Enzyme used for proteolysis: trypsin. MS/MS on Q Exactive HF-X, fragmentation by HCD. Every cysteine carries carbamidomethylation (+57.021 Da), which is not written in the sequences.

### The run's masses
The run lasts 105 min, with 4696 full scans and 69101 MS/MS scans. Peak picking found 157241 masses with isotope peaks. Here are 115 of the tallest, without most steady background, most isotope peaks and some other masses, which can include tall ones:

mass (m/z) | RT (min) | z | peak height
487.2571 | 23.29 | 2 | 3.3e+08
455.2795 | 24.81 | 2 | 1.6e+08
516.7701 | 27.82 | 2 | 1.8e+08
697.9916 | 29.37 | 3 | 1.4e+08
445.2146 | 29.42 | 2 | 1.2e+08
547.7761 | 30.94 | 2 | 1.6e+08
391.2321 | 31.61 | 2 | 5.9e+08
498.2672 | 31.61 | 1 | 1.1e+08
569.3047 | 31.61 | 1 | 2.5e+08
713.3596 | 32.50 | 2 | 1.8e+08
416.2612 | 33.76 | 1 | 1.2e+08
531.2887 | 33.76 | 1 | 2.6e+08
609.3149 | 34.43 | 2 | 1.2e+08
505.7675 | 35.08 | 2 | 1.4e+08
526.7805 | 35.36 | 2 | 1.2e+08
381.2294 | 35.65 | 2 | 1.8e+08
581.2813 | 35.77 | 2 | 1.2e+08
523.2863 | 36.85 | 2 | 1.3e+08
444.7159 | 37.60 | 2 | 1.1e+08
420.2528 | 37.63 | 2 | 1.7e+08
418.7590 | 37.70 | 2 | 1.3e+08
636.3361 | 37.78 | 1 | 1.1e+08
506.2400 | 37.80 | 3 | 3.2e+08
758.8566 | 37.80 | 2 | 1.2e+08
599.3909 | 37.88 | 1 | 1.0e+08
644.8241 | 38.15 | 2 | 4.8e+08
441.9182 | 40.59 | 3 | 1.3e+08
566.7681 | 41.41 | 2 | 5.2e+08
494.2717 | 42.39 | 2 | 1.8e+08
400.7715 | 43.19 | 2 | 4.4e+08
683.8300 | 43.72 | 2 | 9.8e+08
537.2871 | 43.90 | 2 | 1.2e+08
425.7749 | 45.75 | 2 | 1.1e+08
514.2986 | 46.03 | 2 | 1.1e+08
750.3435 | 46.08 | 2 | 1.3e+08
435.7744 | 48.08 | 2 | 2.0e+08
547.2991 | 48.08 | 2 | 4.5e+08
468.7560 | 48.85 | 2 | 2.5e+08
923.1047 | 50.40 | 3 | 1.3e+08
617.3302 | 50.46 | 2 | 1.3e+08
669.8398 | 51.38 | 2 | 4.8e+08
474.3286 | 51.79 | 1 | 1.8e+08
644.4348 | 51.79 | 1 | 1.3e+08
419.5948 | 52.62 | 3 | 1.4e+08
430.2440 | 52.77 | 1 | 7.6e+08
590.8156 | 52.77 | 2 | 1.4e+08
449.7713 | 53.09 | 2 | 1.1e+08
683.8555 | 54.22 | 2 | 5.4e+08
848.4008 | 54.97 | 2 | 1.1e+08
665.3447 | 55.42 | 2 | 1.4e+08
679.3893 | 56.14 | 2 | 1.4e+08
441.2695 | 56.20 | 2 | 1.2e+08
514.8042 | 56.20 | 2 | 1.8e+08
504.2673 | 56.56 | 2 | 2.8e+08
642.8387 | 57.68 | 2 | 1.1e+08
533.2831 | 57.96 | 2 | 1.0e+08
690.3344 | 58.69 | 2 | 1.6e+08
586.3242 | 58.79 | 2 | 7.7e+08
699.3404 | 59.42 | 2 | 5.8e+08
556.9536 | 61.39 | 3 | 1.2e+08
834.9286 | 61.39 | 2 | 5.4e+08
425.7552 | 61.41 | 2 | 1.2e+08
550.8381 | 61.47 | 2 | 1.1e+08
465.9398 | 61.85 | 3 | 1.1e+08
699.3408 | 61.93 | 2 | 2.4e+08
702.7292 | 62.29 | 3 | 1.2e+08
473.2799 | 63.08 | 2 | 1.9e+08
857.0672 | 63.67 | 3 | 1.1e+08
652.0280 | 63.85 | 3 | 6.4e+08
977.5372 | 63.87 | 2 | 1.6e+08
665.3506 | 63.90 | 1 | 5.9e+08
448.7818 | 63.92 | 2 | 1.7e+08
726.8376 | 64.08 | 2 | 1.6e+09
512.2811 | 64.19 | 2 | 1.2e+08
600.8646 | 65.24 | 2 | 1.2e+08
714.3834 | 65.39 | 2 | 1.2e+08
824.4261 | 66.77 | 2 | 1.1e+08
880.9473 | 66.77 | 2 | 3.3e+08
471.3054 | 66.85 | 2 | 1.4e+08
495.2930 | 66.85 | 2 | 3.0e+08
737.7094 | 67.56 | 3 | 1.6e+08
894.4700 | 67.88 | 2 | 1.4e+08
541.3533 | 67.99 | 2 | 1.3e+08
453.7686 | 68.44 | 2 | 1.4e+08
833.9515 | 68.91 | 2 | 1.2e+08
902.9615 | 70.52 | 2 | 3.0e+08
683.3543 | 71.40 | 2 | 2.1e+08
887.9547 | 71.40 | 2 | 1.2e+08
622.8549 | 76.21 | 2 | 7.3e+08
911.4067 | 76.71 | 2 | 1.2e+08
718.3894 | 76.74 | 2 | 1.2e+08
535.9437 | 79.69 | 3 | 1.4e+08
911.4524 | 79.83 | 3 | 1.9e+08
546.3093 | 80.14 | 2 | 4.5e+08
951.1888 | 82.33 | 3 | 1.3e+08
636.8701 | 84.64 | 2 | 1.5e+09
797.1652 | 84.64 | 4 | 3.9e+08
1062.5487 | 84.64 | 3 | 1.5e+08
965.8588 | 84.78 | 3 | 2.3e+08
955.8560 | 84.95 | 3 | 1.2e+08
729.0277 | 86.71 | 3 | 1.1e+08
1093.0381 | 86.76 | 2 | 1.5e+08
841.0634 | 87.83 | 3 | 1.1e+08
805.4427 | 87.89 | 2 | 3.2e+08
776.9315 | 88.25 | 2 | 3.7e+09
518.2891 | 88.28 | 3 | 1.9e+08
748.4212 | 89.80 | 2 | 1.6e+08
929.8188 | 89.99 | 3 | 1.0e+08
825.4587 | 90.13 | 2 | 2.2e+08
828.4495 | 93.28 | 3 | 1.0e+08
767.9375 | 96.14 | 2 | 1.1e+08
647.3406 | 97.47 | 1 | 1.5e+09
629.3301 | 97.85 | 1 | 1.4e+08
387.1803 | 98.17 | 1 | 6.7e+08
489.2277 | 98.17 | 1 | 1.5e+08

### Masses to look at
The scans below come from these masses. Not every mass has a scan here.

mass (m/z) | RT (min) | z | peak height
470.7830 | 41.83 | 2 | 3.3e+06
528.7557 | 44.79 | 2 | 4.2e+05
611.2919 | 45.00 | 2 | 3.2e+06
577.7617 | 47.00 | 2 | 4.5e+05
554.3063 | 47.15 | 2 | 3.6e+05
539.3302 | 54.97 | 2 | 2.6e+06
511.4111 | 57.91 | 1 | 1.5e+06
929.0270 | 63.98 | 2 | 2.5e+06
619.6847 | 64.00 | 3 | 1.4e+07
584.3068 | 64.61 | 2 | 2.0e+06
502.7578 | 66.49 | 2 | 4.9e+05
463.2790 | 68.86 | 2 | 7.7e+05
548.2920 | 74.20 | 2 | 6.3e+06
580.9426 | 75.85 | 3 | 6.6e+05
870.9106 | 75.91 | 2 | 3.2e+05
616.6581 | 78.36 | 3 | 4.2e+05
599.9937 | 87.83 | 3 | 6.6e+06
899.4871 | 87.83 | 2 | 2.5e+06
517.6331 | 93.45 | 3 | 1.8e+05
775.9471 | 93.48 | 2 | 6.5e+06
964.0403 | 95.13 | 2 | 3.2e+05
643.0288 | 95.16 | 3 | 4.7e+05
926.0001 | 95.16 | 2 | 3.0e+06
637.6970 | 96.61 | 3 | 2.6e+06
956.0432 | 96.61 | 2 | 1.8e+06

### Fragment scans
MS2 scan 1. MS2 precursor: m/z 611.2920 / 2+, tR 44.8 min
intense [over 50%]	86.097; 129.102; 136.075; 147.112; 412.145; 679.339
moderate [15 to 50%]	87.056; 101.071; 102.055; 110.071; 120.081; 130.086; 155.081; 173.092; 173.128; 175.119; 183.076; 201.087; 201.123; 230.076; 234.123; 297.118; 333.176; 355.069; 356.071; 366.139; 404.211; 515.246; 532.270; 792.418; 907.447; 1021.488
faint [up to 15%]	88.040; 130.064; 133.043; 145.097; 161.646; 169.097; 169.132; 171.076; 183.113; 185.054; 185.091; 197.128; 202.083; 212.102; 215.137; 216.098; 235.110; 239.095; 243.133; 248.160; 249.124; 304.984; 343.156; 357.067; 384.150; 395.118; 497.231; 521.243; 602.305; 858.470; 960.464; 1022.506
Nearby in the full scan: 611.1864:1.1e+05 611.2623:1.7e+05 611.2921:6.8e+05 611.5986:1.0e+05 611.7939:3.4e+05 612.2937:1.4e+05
Putative peptide: EANDLFQAGEK (secure)
Fragment matches: 86.097 imm. L/I, 87.056 imm. N, 88.040 imm. D, 101.071 imm. Q, 102.055 a1, 120.081 imm. F, 129.102 y1-H2O, 130.086 y1-NH3, 147.112 y1, 173.092 a2, 183.076 b2-H2O, 201.087 b2, 202.083 internal ND-CO, 230.076 internal ND, 297.118 b3-H2O, 333.176 y3, 404.211 y4, 412.145 b4-H2O, 515.246 y5-NH3, 532.270 y5, 679.339 y6, 792.418 y7, 907.447 y8, 1021.488 y9

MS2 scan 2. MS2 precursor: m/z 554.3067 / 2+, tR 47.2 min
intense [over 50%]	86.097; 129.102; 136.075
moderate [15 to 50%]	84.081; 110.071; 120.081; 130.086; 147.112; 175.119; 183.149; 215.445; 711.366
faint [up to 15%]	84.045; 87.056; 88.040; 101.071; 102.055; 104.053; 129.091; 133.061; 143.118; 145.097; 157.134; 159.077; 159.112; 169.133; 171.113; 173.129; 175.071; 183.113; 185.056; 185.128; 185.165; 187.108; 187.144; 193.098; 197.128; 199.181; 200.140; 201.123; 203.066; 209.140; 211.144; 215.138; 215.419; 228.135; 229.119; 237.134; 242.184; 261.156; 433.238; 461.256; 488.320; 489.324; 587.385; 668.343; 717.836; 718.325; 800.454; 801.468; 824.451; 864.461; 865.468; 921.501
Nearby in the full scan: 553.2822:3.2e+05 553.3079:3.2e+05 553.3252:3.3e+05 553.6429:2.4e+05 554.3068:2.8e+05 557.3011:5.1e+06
Putative peptide: VSPIGVYTSGK (probable)
Fragment matches: 84.081 imm. K-NH3, 86.097 imm. L/I, 129.102 y1-H2O, 130.086 y1-NH3, 136.075 imm. Y, 147.112 y1, 159.112 a2, 187.108 b2, 461.256 y9++, 711.366 y7, 824.451 y8, 921.501 y9

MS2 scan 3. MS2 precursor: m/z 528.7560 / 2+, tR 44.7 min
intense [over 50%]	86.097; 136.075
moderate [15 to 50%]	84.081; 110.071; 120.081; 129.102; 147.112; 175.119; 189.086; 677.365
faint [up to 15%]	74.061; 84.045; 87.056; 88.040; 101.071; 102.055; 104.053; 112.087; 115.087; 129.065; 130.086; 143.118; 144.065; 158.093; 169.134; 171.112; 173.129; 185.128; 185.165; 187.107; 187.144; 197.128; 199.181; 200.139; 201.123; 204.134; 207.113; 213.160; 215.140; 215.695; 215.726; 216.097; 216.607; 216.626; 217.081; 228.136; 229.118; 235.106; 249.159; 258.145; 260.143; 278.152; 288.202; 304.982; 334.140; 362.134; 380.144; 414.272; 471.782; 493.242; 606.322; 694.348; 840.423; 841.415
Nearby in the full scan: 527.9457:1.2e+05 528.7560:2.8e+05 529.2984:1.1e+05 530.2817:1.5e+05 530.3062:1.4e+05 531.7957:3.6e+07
Putative peptide: DTYALSQMK (probable)
Fragment matches: 74.061 imm. T, 84.045 imm. Q-NH3, 84.081 imm. K-NH3, 86.097 imm. L/I, 88.040 a1, 101.071 imm. Q, 104.053 imm. M, 129.102 y1-H2O, 130.086 y1-NH3, 136.075 imm. Y, 147.112 y1, 173.129 internal LS-CO, 185.128 internal AL, 189.086 a2, 201.123 internal LS, 207.113 internal YA-CO, 216.097 internal SQ, 217.081 b2, 235.106 internal YA, 260.143 y2-H2O, 278.152 y2, 362.134 b3-H2O, 380.144 b3, 493.242 y4, 606.322 y5, 677.365 y6, 840.423 y7

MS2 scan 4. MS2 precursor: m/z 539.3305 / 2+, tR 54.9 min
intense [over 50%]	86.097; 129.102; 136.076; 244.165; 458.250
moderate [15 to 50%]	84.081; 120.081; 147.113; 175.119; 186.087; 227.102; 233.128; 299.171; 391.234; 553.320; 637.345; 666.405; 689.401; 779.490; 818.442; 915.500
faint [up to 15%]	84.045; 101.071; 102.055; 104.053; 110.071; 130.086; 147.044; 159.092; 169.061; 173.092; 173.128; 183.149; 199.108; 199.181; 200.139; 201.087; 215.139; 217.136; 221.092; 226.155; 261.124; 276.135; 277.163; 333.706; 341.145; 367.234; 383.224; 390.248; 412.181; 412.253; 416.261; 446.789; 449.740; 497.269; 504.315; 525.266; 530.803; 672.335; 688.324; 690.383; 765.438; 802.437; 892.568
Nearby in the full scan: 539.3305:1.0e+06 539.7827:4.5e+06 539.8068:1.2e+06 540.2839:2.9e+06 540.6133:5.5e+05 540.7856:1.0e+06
Putative peptide: ANLILHQLR (secure)
Fragment matches: 84.045 imm. Q-NH3, 86.097 imm. L/I, 101.071 imm. Q, 110.071 imm. H, 169.061 b2-NH3, 175.119 y1, 186.087 b2, 277.163 y4++, 299.171 b3, 333.706 y5++, 390.248 y6++, 412.253 b4, 416.261 y3, 446.789 y7++, 553.320 y4, 666.405 y5, 779.490 y6, 892.568 y7

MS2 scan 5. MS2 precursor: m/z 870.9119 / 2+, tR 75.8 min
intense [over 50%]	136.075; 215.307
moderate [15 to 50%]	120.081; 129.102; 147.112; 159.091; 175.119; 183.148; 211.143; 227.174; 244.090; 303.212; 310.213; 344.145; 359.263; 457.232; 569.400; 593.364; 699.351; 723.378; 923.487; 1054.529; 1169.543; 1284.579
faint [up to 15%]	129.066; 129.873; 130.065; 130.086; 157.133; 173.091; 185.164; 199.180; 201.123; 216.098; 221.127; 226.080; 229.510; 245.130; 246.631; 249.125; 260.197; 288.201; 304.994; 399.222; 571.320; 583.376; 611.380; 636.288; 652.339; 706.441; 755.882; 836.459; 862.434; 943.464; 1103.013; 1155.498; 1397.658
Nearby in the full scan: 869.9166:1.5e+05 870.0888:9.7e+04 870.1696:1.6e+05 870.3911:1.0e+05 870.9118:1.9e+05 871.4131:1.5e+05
Putative peptide: DDLLDDMSLAAYDKR (secure)
Fragment matches: 136.075 imm. Y, 175.119 y1, 303.212 y2, 344.145 b3, 457.232 b4, 652.339 y5, 699.351 y12++, 723.378 y6, 755.882 y13++, 836.459 y7, 923.487 y8, 1054.529 y9, 1169.543 y10, 1284.579 y11, 1397.658 y12

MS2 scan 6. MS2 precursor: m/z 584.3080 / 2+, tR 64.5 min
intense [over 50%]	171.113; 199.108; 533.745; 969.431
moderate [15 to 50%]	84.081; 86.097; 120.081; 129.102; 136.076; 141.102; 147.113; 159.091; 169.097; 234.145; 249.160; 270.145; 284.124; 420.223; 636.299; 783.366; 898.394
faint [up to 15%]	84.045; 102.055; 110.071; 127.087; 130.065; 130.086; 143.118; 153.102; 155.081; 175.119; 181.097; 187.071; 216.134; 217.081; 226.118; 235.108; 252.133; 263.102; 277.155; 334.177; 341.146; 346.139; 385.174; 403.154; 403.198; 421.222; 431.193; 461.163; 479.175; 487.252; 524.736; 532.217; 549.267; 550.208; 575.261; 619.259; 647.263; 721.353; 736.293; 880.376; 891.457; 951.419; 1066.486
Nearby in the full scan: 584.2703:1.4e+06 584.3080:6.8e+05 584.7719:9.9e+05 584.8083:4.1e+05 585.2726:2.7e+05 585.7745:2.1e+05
Putative peptide: LYGISFPQDK (favoured)
Fragment matches: 84.045 imm. Q-NH3, 84.081 imm. K-NH3, 86.097 imm. L/I, 120.081 imm. F, 129.102 y1-H2O, 130.086 y1-NH3, 136.076 imm. Y, 147.113 y1, 249.160 a2, 277.155 b2, 334.177 b3, 487.252 y4, 721.353 y6, 891.457 y8

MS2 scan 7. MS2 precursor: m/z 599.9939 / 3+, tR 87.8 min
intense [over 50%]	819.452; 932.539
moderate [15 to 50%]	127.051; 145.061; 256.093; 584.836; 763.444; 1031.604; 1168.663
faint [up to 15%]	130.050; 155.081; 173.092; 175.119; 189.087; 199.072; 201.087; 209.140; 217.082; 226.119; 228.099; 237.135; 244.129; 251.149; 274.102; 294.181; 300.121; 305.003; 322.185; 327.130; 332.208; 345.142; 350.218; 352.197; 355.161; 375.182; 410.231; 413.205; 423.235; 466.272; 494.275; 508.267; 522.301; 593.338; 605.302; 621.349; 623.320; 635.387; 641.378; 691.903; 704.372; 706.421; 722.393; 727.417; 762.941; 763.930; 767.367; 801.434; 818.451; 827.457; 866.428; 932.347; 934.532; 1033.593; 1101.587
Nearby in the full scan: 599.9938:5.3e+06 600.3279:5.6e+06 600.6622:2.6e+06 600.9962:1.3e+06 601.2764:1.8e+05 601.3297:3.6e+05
Putative peptide: GSEAATIHVLPTLWFR (secure)
Fragment matches: 127.051 b2-H2O, 145.061 b2, 155.081 internal AT-H2O, 173.092 internal AT, 175.119 y1, 189.087 internal SE-CO, 199.072 internal SE-H2O, 201.087 internal EA, 209.140 internal HV-CO, 217.082 internal SE, 226.119 internal AAT-H2O, 237.135 internal HV, 244.129 internal AAT, 251.149 internal IH, 256.093 b3-H2O, 274.102 b3, 322.185 y2, 327.130 b4-H2O, 345.142 b4, 350.218 internal IHV, 352.197 internal TIH, 375.182 b8-H2O++, 410.231 y6++, 423.235 internal ATIH, 508.267 y3, 584.836 y9++, 621.349 y4, 641.378 y10++, 691.903 y11++, 722.393 y5, 727.417 y12++, 762.941 y13++, 763.444 y13++ iso1, 767.367 b8, 801.434 y6-H2O, 818.451 y14-H2O++, 819.452 y6, 827.457 y14++, 866.428 b9, 932.539 y7, 1031.604 y8, 1168.663 y9

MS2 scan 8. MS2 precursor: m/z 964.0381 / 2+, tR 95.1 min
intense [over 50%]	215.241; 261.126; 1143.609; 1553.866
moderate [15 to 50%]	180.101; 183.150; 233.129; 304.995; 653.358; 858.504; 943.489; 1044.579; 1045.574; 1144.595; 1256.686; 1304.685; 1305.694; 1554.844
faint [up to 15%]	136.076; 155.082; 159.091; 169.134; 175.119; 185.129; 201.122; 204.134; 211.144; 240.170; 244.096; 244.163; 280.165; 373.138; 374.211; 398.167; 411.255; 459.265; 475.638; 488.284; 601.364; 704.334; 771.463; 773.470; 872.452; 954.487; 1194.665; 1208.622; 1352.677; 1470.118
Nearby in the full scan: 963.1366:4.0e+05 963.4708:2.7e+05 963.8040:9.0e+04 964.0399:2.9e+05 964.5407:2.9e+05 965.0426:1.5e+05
Putative peptide: LM[Oxidation]LPTVISLAQDAVANVR (probable)
Fragment matches: 175.119 y1, 233.129 a2, 261.126 b2, 374.211 b3, 411.255 internal LPTV, 459.265 y4, 653.358 b6-H2O, 872.452 y8, 943.489 y9, 1143.609 y11, 1256.686 y12, 1553.866 y15

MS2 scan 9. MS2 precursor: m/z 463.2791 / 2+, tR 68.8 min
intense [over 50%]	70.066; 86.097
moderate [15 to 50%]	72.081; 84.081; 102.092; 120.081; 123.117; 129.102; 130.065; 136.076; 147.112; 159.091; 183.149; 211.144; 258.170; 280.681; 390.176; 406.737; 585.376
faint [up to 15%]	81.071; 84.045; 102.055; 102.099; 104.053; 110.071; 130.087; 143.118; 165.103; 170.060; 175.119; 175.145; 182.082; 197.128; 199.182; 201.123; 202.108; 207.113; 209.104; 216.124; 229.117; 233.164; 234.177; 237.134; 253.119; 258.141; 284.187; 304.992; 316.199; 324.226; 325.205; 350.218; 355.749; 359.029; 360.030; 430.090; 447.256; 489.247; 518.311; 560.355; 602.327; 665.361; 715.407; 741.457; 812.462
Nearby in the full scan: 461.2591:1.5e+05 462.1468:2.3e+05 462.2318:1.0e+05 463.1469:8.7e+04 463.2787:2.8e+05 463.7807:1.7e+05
Putative peptide: LPLLVHAY (secure)
Fragment matches: 70.066 imm. P, 72.081 imm. V, 86.097 imm. L/I, 110.071 imm. H, 136.076 imm. Y, 182.082 y1, 183.149 a2, 209.104 internal HA, 211.144 b2, 237.134 internal VH, 253.119 y2, 324.226 b3, 350.218 internal LVH, 390.176 y3, 406.737 y7++, 489.247 y4, 560.355 internal PLLVH, 602.327 y5, 715.407 y6, 812.462 y7

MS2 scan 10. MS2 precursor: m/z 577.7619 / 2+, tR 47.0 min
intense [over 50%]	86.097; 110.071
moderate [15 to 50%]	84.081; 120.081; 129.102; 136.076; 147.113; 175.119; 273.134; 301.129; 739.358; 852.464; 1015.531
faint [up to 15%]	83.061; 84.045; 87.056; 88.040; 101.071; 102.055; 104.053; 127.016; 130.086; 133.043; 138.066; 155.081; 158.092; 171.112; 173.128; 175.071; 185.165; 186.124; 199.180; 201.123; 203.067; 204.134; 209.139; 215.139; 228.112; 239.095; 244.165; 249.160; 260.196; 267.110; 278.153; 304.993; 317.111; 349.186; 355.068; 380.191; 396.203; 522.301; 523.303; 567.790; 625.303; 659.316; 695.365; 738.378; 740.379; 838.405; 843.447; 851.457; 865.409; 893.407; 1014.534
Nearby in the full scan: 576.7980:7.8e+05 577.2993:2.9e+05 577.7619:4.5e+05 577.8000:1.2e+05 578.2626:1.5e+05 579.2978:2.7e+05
Putative peptide: DSNVNFEAMK (secure)
Fragment matches: 84.045 imm. E-H2O, 84.081 imm. K-NH3, 87.056 imm. N, 88.040 a1, 102.055 imm. E, 104.053 imm. M, 120.081 imm. F, 129.102 y1-H2O, 130.086 y1-NH3, 147.113 y1, 175.071 a2, 203.067 b2, 278.153 y2, 317.111 b3, 349.186 y3, 625.303 y5, 739.358 y6, 838.405 y7

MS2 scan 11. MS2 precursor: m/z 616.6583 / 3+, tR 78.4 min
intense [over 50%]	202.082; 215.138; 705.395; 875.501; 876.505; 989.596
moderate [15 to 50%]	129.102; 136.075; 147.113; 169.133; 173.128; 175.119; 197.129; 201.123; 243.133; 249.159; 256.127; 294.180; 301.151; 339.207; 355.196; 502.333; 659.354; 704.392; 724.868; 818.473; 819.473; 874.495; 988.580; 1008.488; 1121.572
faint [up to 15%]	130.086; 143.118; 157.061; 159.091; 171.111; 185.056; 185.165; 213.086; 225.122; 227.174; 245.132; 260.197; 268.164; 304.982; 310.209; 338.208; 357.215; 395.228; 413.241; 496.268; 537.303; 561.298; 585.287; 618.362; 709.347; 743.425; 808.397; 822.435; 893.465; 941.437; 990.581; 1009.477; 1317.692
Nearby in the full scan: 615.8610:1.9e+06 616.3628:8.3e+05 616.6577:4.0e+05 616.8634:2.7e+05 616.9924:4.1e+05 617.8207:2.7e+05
Putative peptide: SNVVMPVIDAIGDKDFK (secure)
Fragment matches: 129.102 y1-H2O, 130.086 y1-NH3, 147.113 y1, 185.056 b2-NH3, 202.082 b2, 294.180 y2, 301.151 b3, 310.209 internal PVI, 413.241 internal IDAI, 537.303 y4, 561.298 y10++, 659.354 y12++, 709.347 y6, 724.868 y13++, 822.435 y7, 893.465 y8, 1008.488 y9, 1121.572 y10, 1317.692 y12

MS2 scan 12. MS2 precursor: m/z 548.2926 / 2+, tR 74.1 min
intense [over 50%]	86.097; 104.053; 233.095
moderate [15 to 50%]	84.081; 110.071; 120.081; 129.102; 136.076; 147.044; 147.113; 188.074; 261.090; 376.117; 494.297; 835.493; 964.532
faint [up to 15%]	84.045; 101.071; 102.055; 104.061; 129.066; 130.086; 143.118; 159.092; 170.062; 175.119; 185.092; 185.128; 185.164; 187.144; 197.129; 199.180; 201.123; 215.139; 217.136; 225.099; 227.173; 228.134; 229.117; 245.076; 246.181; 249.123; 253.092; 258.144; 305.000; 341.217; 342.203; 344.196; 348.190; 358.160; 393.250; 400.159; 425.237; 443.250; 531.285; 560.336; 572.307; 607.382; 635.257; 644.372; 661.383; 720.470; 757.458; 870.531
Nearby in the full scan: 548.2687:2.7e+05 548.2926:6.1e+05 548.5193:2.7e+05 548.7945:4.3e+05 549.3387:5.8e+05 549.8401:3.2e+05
Putative peptide: MEDLITFVK (secure)
Fragment matches: 84.045 imm. E-H2O, 84.081 imm. K-NH3, 86.097 imm. L/I, 102.055 imm. E, 104.053 imm. M, 120.081 imm. F, 129.102 y1-H2O, 130.086 y1-NH3, 147.113 y1, 187.144 internal IT-CO, 197.129 internal IT-H2O, 199.180 internal LI-CO, 201.123 internal DL-CO, 215.139 internal IT, 227.173 internal LI, 229.117 internal DL, 233.095 a2, 245.076 internal ED, 246.181 y2, 249.123 internal TF, 261.090 b2, 342.203 internal DLI, 348.190 internal TFV, 358.160 internal EDL, 376.117 b3, 393.250 y3, 443.250 internal DLIT, 494.297 y4, 607.382 y5, 720.470 y6, 835.493 y7, 964.532 y8

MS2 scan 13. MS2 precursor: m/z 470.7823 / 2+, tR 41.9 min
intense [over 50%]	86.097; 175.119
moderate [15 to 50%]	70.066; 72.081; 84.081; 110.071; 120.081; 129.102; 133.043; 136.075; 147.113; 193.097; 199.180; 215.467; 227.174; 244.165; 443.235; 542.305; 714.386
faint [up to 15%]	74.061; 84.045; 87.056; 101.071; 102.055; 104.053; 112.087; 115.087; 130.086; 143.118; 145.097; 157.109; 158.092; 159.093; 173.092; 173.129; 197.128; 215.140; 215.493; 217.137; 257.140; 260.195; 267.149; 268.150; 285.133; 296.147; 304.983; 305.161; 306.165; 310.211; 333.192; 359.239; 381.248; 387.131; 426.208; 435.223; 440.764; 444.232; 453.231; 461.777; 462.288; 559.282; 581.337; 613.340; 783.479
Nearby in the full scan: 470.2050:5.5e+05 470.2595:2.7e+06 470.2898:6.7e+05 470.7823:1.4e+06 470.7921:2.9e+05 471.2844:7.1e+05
Putative peptide: LLTAVGPNR (probable)
Fragment matches: 70.066 imm. P, 72.081 imm. V, 74.061 imm. T, 86.097 imm. L/I, 87.056 imm. N, 112.087 imm. R-NH3, 145.097 internal TA-CO, 157.109 y1-H2O, 158.092 y1-NH3, 173.092 internal TA, 175.119 y1, 197.128 internal LT-H2O, 199.180 a2, 215.140 internal LT, 227.174 b2, 310.211 b3-H2O, 381.248 b4-H2O, 426.208 y4-NH3, 443.235 y4, 461.777 precursor-H2O++, 542.305 y5, 613.340 y6, 714.386 y7

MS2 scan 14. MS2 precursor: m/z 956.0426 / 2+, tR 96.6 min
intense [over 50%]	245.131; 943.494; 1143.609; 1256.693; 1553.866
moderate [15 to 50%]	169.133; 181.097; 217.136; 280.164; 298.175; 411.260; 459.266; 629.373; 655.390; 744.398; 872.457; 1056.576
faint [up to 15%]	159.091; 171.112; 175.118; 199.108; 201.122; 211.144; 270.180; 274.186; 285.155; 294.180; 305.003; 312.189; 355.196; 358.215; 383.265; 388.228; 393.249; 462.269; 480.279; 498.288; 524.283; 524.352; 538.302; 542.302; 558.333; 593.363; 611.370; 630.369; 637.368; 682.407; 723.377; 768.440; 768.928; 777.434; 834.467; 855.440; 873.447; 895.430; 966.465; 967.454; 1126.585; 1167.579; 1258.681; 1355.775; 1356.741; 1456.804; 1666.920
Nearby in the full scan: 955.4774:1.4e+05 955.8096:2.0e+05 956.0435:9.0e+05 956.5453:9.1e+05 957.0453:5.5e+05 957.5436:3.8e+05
Relative to scan 8, this peptide measures about 15.99 Da lighter. The peaks in common include that scan's y1, y4, y8, y9, y11, y12 and y15. Moved by the same mass: that scan's b2 to 245.131, b3 to 358.215.
Putative peptide: LMLPTVISLAQDAVANVR (secure)
Fragment matches: 171.112 internal AV, 175.118 y1, 181.097 internal PT-H2O, 199.108 internal PT, 201.122 internal TV, 211.144 internal LP, 217.136 a2, 245.131 b2, 274.186 y2, 280.164 internal PTV-H2O, 285.155 internal VAN, 294.180 internal LPT-H2O, 298.175 internal PTV, 312.189 internal LPT, 358.215 b3, 388.228 y3, 411.260 internal LPTV, 459.266 y4, 498.288 internal PTVIS, 538.302 b5-H2O, 558.333 y5, 629.373 y6, 637.368 b6-H2O, 655.390 b6, 744.398 y7, 768.928 y15-NH3++, 777.434 y15++, 872.457 y8, 943.494 y9, 1056.576 y10, 1126.585 y11-NH3, 1143.609 y11, 1256.693 y12, 1456.804 y14, 1553.866 y15

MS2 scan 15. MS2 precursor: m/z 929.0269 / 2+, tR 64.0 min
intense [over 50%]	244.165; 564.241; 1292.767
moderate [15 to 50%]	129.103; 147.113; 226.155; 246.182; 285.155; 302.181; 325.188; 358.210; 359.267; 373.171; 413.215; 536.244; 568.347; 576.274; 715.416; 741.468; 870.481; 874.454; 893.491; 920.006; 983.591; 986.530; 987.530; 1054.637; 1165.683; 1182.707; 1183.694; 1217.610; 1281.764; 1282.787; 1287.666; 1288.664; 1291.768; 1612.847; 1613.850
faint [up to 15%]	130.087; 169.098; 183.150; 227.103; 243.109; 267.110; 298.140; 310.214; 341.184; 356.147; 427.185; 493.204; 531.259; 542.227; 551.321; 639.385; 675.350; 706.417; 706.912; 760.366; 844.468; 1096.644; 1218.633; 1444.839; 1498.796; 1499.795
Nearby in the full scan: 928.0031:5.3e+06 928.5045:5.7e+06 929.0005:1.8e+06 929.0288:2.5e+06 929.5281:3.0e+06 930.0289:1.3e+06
Putative peptide: LGNQYVQANKPWVLVK (secure)
Fragment matches: 129.103 y1-H2O, 130.087 y1-NH3, 147.113 y1, 246.182 y2, 285.155 b3, 359.267 y3, 413.215 b4, 576.274 b5, 675.350 b6, 741.468 y6, 874.454 b8, 920.006 precursor-H2O++, 983.591 y8, 1054.637 y9, 1165.683 y10-NH3, 1182.707 y10, 1281.764 y11, 1444.839 y12, 1498.796 b13, 1499.795 b13 iso1

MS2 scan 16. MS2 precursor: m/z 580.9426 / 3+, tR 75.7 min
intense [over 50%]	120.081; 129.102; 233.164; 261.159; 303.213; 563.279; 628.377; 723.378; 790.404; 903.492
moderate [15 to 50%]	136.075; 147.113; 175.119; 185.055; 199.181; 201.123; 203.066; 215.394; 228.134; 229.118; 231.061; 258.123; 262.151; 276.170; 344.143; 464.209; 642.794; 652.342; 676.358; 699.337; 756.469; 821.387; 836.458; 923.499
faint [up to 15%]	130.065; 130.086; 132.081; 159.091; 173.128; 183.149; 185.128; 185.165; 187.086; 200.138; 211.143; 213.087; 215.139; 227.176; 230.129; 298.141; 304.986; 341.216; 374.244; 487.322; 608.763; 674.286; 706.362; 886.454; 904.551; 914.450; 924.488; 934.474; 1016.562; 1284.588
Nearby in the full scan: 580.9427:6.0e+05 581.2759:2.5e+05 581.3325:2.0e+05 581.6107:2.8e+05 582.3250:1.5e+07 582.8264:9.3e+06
Same neutral mass as scan 5, at another charge and at about the same time. Shared peaks include scan 5's y1, y2, y5, y6, y7, y8, y11 and y12++.
Putative peptide: DDLLDDMSLAAYDKR (secure)
Fragment matches: 136.075 imm. Y, 175.119 y1, 203.066 a2, 231.061 b2, 303.213 y2, 344.143 b3, 642.794 y11++, 652.342 y5, 699.337 y12++, 723.378 y6, 836.458 y7, 923.499 y8, 1284.588 y11

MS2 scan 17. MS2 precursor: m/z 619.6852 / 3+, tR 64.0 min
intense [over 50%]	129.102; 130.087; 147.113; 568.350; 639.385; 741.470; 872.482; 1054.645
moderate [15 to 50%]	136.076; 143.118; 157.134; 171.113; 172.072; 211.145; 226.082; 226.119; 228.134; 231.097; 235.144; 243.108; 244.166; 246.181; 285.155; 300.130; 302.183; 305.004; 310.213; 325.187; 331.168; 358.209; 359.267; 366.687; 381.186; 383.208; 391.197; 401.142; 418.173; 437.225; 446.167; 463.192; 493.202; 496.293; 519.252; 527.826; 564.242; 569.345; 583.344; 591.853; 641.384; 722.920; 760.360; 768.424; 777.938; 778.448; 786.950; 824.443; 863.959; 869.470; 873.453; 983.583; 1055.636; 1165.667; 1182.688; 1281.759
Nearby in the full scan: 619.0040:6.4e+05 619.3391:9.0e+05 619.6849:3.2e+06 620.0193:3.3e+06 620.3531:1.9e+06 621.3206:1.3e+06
Same neutral mass as scan 15, at another charge and at about the same time. Shared peaks include that scan's b3, y1, y2, y3, y6, y9, y10 and y11.
Putative peptide: LGNQYVQANKPWVLVK (secure)
Fragment matches: 129.102 y1-H2O, 130.087 y1-NH3, 136.076 imm. Y, 143.118 a2, 147.113 y1, 171.113 b2, 172.072 internal GN, 228.134 internal VQ, 243.108 internal NQ, 246.181 y2, 285.155 b3, 300.130 internal GNQ, 359.267 y3, 383.208 internal PWV, 391.197 internal QYV, 463.192 internal GNQY, 496.293 internal PWVL, 527.826 y9++, 583.344 y10-NH3++, 591.853 y10++, 641.384 y11++, 722.920 y12++, 741.470 y6, 778.448 y13-NH3++, 786.950 y13++, 863.959 y15-NH3++, 872.482 y15++, 1054.645 y9, 1165.667 y10-NH3, 1182.688 y10, 1281.759 y11

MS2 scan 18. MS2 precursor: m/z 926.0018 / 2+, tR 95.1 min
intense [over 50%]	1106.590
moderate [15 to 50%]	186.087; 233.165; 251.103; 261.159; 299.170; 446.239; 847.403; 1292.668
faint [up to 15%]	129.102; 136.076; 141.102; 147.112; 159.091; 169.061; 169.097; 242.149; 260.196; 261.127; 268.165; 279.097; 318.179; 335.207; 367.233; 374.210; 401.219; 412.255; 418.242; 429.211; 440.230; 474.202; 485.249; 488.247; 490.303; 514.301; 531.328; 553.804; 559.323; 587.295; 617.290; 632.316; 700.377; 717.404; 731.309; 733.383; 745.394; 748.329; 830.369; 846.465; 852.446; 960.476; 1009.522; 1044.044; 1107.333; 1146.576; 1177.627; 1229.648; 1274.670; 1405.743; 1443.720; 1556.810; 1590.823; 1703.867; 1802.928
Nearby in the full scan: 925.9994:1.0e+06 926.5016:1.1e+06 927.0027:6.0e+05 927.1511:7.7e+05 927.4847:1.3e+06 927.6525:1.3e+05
Putative peptide: FVAQLWPYVNE[Methyl]MVIK (favoured)
Fragment matches: 129.102 y1-H2O, 136.076 imm. Y, 147.112 y1, 159.091 imm. W, 260.196 y2, 299.170 internal VAQ, 318.179 b3, 412.255 internal VAQL, 418.242 a4, 429.211 b4-NH3, 446.239 b4, 490.303 y4, 531.328 a5, 553.804 y9++, 559.323 b5, 617.290 internal PYVNE[Methyl], 717.404 a6, 745.394 b6, 748.329 internal PYVNE[Methyl]M, 846.465 y7, 852.446 y14++, 1009.522 y8, 1106.590 y9, 1274.670 y10-H2O, 1292.668 y10, 1405.743 y11

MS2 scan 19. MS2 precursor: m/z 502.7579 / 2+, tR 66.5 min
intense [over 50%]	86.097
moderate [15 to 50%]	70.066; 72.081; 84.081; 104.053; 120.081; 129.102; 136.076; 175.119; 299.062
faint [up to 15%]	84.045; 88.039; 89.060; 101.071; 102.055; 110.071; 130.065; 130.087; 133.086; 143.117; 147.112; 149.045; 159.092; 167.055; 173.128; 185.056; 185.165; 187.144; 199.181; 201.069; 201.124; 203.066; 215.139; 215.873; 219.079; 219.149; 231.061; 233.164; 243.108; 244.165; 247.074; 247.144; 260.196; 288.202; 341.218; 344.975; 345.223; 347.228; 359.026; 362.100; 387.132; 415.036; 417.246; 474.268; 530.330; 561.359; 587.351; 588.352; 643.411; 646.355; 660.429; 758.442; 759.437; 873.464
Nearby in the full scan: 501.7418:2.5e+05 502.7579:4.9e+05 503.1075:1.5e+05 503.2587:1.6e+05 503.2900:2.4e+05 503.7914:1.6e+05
Putative peptide: MDDILELR (secure)
Fragment matches: 84.045 imm. E-H2O, 86.097 imm. L/I, 88.039 imm. D, 102.055 imm. E, 104.053 imm. M, 175.119 y1, 219.079 a2, 247.074 b2, 288.202 y2, 362.100 b3, 417.246 y3, 530.330 y4, 643.411 y5, 758.442 y6, 873.464 y7

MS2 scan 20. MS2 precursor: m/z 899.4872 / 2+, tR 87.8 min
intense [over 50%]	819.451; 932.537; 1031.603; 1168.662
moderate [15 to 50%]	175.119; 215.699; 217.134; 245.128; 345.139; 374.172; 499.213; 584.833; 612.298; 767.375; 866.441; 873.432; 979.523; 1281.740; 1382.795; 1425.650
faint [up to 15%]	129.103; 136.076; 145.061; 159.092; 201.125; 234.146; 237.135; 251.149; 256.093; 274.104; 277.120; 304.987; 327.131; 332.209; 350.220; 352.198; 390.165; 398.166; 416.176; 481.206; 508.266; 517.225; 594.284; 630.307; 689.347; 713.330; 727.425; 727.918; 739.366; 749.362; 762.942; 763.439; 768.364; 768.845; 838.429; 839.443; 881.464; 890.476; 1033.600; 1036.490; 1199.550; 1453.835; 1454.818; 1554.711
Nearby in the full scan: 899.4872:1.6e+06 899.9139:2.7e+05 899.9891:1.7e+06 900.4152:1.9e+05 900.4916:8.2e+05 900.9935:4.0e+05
Same neutral mass as scan 7, at another charge and at about the same time. The peaks in common include scan 7's y3, y6, y7, y8, y9, y9++, y12++ and y13++.
Putative peptide: GSEAATIHVLPTLWFR (secure)
Fragment matches: 145.061 b2, 159.092 imm. W, 175.119 y1, 237.135 internal HV, 251.149 internal IH, 256.093 b3-H2O, 274.104 b3, 327.131 b4-H2O, 345.139 b4, 350.220 internal IHV, 352.198 internal TIH, 398.166 b5-H2O, 416.176 b5, 499.213 b6-H2O, 508.266 y3, 517.225 b6, 584.833 y9++, 612.298 b7-H2O, 630.307 b7, 727.425 y12++, 749.362 b8-H2O, 762.942 y13++, 763.439 y13++ iso1, 767.375 b8, 819.451 y6, 866.441 b9, 890.476 precursor-H2O++, 932.537 y7, 979.523 b10, 1031.603 y8, 1168.662 y9, 1281.740 y10, 1382.795 y11, 1453.835 y12

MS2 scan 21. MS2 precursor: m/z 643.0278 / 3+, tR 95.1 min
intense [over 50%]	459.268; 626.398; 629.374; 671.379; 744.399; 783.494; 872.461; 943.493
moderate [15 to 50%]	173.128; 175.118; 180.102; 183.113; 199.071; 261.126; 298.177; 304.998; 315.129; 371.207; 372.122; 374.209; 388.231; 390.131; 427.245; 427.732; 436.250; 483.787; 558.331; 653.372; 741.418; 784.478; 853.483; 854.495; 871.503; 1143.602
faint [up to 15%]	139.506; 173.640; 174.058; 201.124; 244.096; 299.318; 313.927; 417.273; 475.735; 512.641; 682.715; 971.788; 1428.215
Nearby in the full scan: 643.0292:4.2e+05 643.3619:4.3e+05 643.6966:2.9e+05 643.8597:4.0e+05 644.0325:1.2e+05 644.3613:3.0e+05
The same neutral mass as scan 8, in a different charge state and at about the same time. The peaks in common include that scan's b2, b3, y1, y4, y8, y9 and y11.
Putative peptide: LM[Oxidation]LPTVISLAQDAVANVR (secure)
Fragment matches: 173.128 internal TV-CO, 175.118 y1, 183.113 internal TV-H2O, 201.124 internal TV, 261.126 b2, 298.177 internal PTV, 315.129 internal AQD, 371.207 y3-NH3, 374.209 b3, 388.231 y3, 427.732 y8-H2O++, 459.268 y4, 558.331 y5, 629.374 y6, 653.372 b6-H2O, 671.379 b6, 744.399 y7, 784.478 b7, 853.483 b8-H2O, 871.503 b8, 872.461 y8, 943.493 y9, 1143.602 y11

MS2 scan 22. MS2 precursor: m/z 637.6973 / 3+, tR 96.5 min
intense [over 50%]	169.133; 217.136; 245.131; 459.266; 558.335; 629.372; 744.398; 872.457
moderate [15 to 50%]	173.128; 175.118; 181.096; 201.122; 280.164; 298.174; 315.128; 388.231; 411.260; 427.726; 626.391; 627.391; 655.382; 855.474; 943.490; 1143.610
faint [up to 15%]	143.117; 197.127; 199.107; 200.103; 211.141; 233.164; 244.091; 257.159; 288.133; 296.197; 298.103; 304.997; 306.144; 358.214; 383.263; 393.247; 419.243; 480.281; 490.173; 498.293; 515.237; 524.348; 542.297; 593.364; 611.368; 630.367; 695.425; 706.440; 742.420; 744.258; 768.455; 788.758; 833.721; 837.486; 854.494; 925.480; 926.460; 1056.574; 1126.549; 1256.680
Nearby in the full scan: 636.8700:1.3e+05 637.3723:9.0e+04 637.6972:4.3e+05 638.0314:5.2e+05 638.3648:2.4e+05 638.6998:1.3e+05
Same neutral mass as scan 14, at another charge and at about the same time. Shared peaks include scan 14's y5, y6, y7, y8, y9, y10, y11 and y12.
Putative peptide: LMLPTVISLAQDAVANVR (secure)
Fragment matches: 173.128 internal TV-CO, 175.118 y1, 181.096 internal PT-H2O, 199.107 internal PT, 200.103 internal AQ, 201.122 internal TV, 211.141 internal LP, 217.136 a2, 244.091 internal QD, 245.131 b2, 257.159 y2-NH3, 280.164 internal PTV-H2O, 298.174 internal PTV, 315.128 internal AQD, 358.214 b3, 388.231 y3, 411.260 internal LPTV, 427.726 y8-H2O++, 459.266 y4, 498.293 internal PTVIS, 558.335 y5, 627.391 a6, 629.372 y6, 655.382 b6, 744.398 y7, 837.486 b8-H2O, 872.457 y8, 925.480 y9-H2O, 926.460 y9-NH3, 943.490 y9, 1056.574 y10, 1143.610 y11, 1256.680 y12

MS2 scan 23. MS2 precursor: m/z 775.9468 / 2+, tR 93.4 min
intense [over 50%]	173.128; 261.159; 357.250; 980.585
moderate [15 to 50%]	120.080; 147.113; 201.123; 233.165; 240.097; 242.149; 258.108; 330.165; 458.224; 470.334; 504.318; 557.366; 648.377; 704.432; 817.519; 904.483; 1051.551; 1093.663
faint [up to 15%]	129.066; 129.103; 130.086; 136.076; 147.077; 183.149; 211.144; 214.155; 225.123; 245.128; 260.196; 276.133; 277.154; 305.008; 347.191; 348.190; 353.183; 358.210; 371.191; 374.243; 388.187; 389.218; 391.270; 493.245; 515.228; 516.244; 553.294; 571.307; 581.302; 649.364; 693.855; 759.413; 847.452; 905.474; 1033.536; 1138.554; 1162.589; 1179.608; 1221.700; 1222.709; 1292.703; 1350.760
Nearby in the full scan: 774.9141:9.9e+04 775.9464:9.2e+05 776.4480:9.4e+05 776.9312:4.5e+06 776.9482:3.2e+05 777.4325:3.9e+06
Putative peptide: SLEQIYLFSLPIK (secure)
Fragment matches: 120.080 imm. F, 129.103 y1-H2O, 130.086 y1-NH3, 136.076 imm. Y, 147.113 y1, 173.128 a2, 183.149 internal LP-CO, 201.123 b2, 211.144 internal LP, 214.155 internal QI-CO, 233.165 internal LF-CO, 240.097 internal EQ-H2O, 242.149 internal QI, 258.108 internal EQ, 260.196 y2, 261.159 internal LF, 277.154 internal IY, 330.165 b3, 348.190 internal LFS, 353.183 internal LEQ-H2O, 357.250 y3, 371.191 internal LEQ, 458.224 b4, 470.334 y4, 553.294 b5-H2O, 557.366 y5, 571.307 b5, 704.432 y6, 817.519 y7, 847.452 b7, 980.585 y8, 1093.663 y9, 1350.760 y11

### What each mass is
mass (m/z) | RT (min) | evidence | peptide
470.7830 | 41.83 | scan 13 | LLTAVGPNR
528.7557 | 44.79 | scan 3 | DTYALSQMK
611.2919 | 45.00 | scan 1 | EANDLFQAGEK
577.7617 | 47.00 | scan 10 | DSNVNFEAMK
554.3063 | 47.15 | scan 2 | VSPIGVYTSGK
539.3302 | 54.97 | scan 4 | ANLILHQLR
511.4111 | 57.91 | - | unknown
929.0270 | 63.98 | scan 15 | LGNQYVQANKPWVLVK
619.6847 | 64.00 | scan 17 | LGNQYVQANKPWVLVK
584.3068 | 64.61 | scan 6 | LYGISFPQDK (uncertain)
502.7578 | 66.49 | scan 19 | MDDILELR
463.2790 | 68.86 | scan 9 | LPLLVHAY
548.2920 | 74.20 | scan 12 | MEDLITFVK
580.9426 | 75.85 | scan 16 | DDLLDDMSLAAYDKR
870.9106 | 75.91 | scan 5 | DDLLDDMSLAAYDKR
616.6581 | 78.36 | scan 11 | SNVVMPVIDAIGDKDFK
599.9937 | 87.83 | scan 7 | GSEAATIHVLPTLWFR
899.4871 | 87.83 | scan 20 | GSEAATIHVLPTLWFR
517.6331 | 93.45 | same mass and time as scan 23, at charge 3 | SLEQIYLFSLPIK
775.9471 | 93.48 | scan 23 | SLEQIYLFSLPIK
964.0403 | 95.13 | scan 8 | LM[Oxidation]LPTVISLAQDAVANVR
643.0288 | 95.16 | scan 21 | LM[Oxidation]LPTVISLAQDAVANVR
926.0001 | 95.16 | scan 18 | FVAQLWPYVNE[Methyl]MVIK (uncertain)
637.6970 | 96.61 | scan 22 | LMLPTVISLAQDAVANVR
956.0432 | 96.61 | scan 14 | LMLPTVISLAQDAVANVR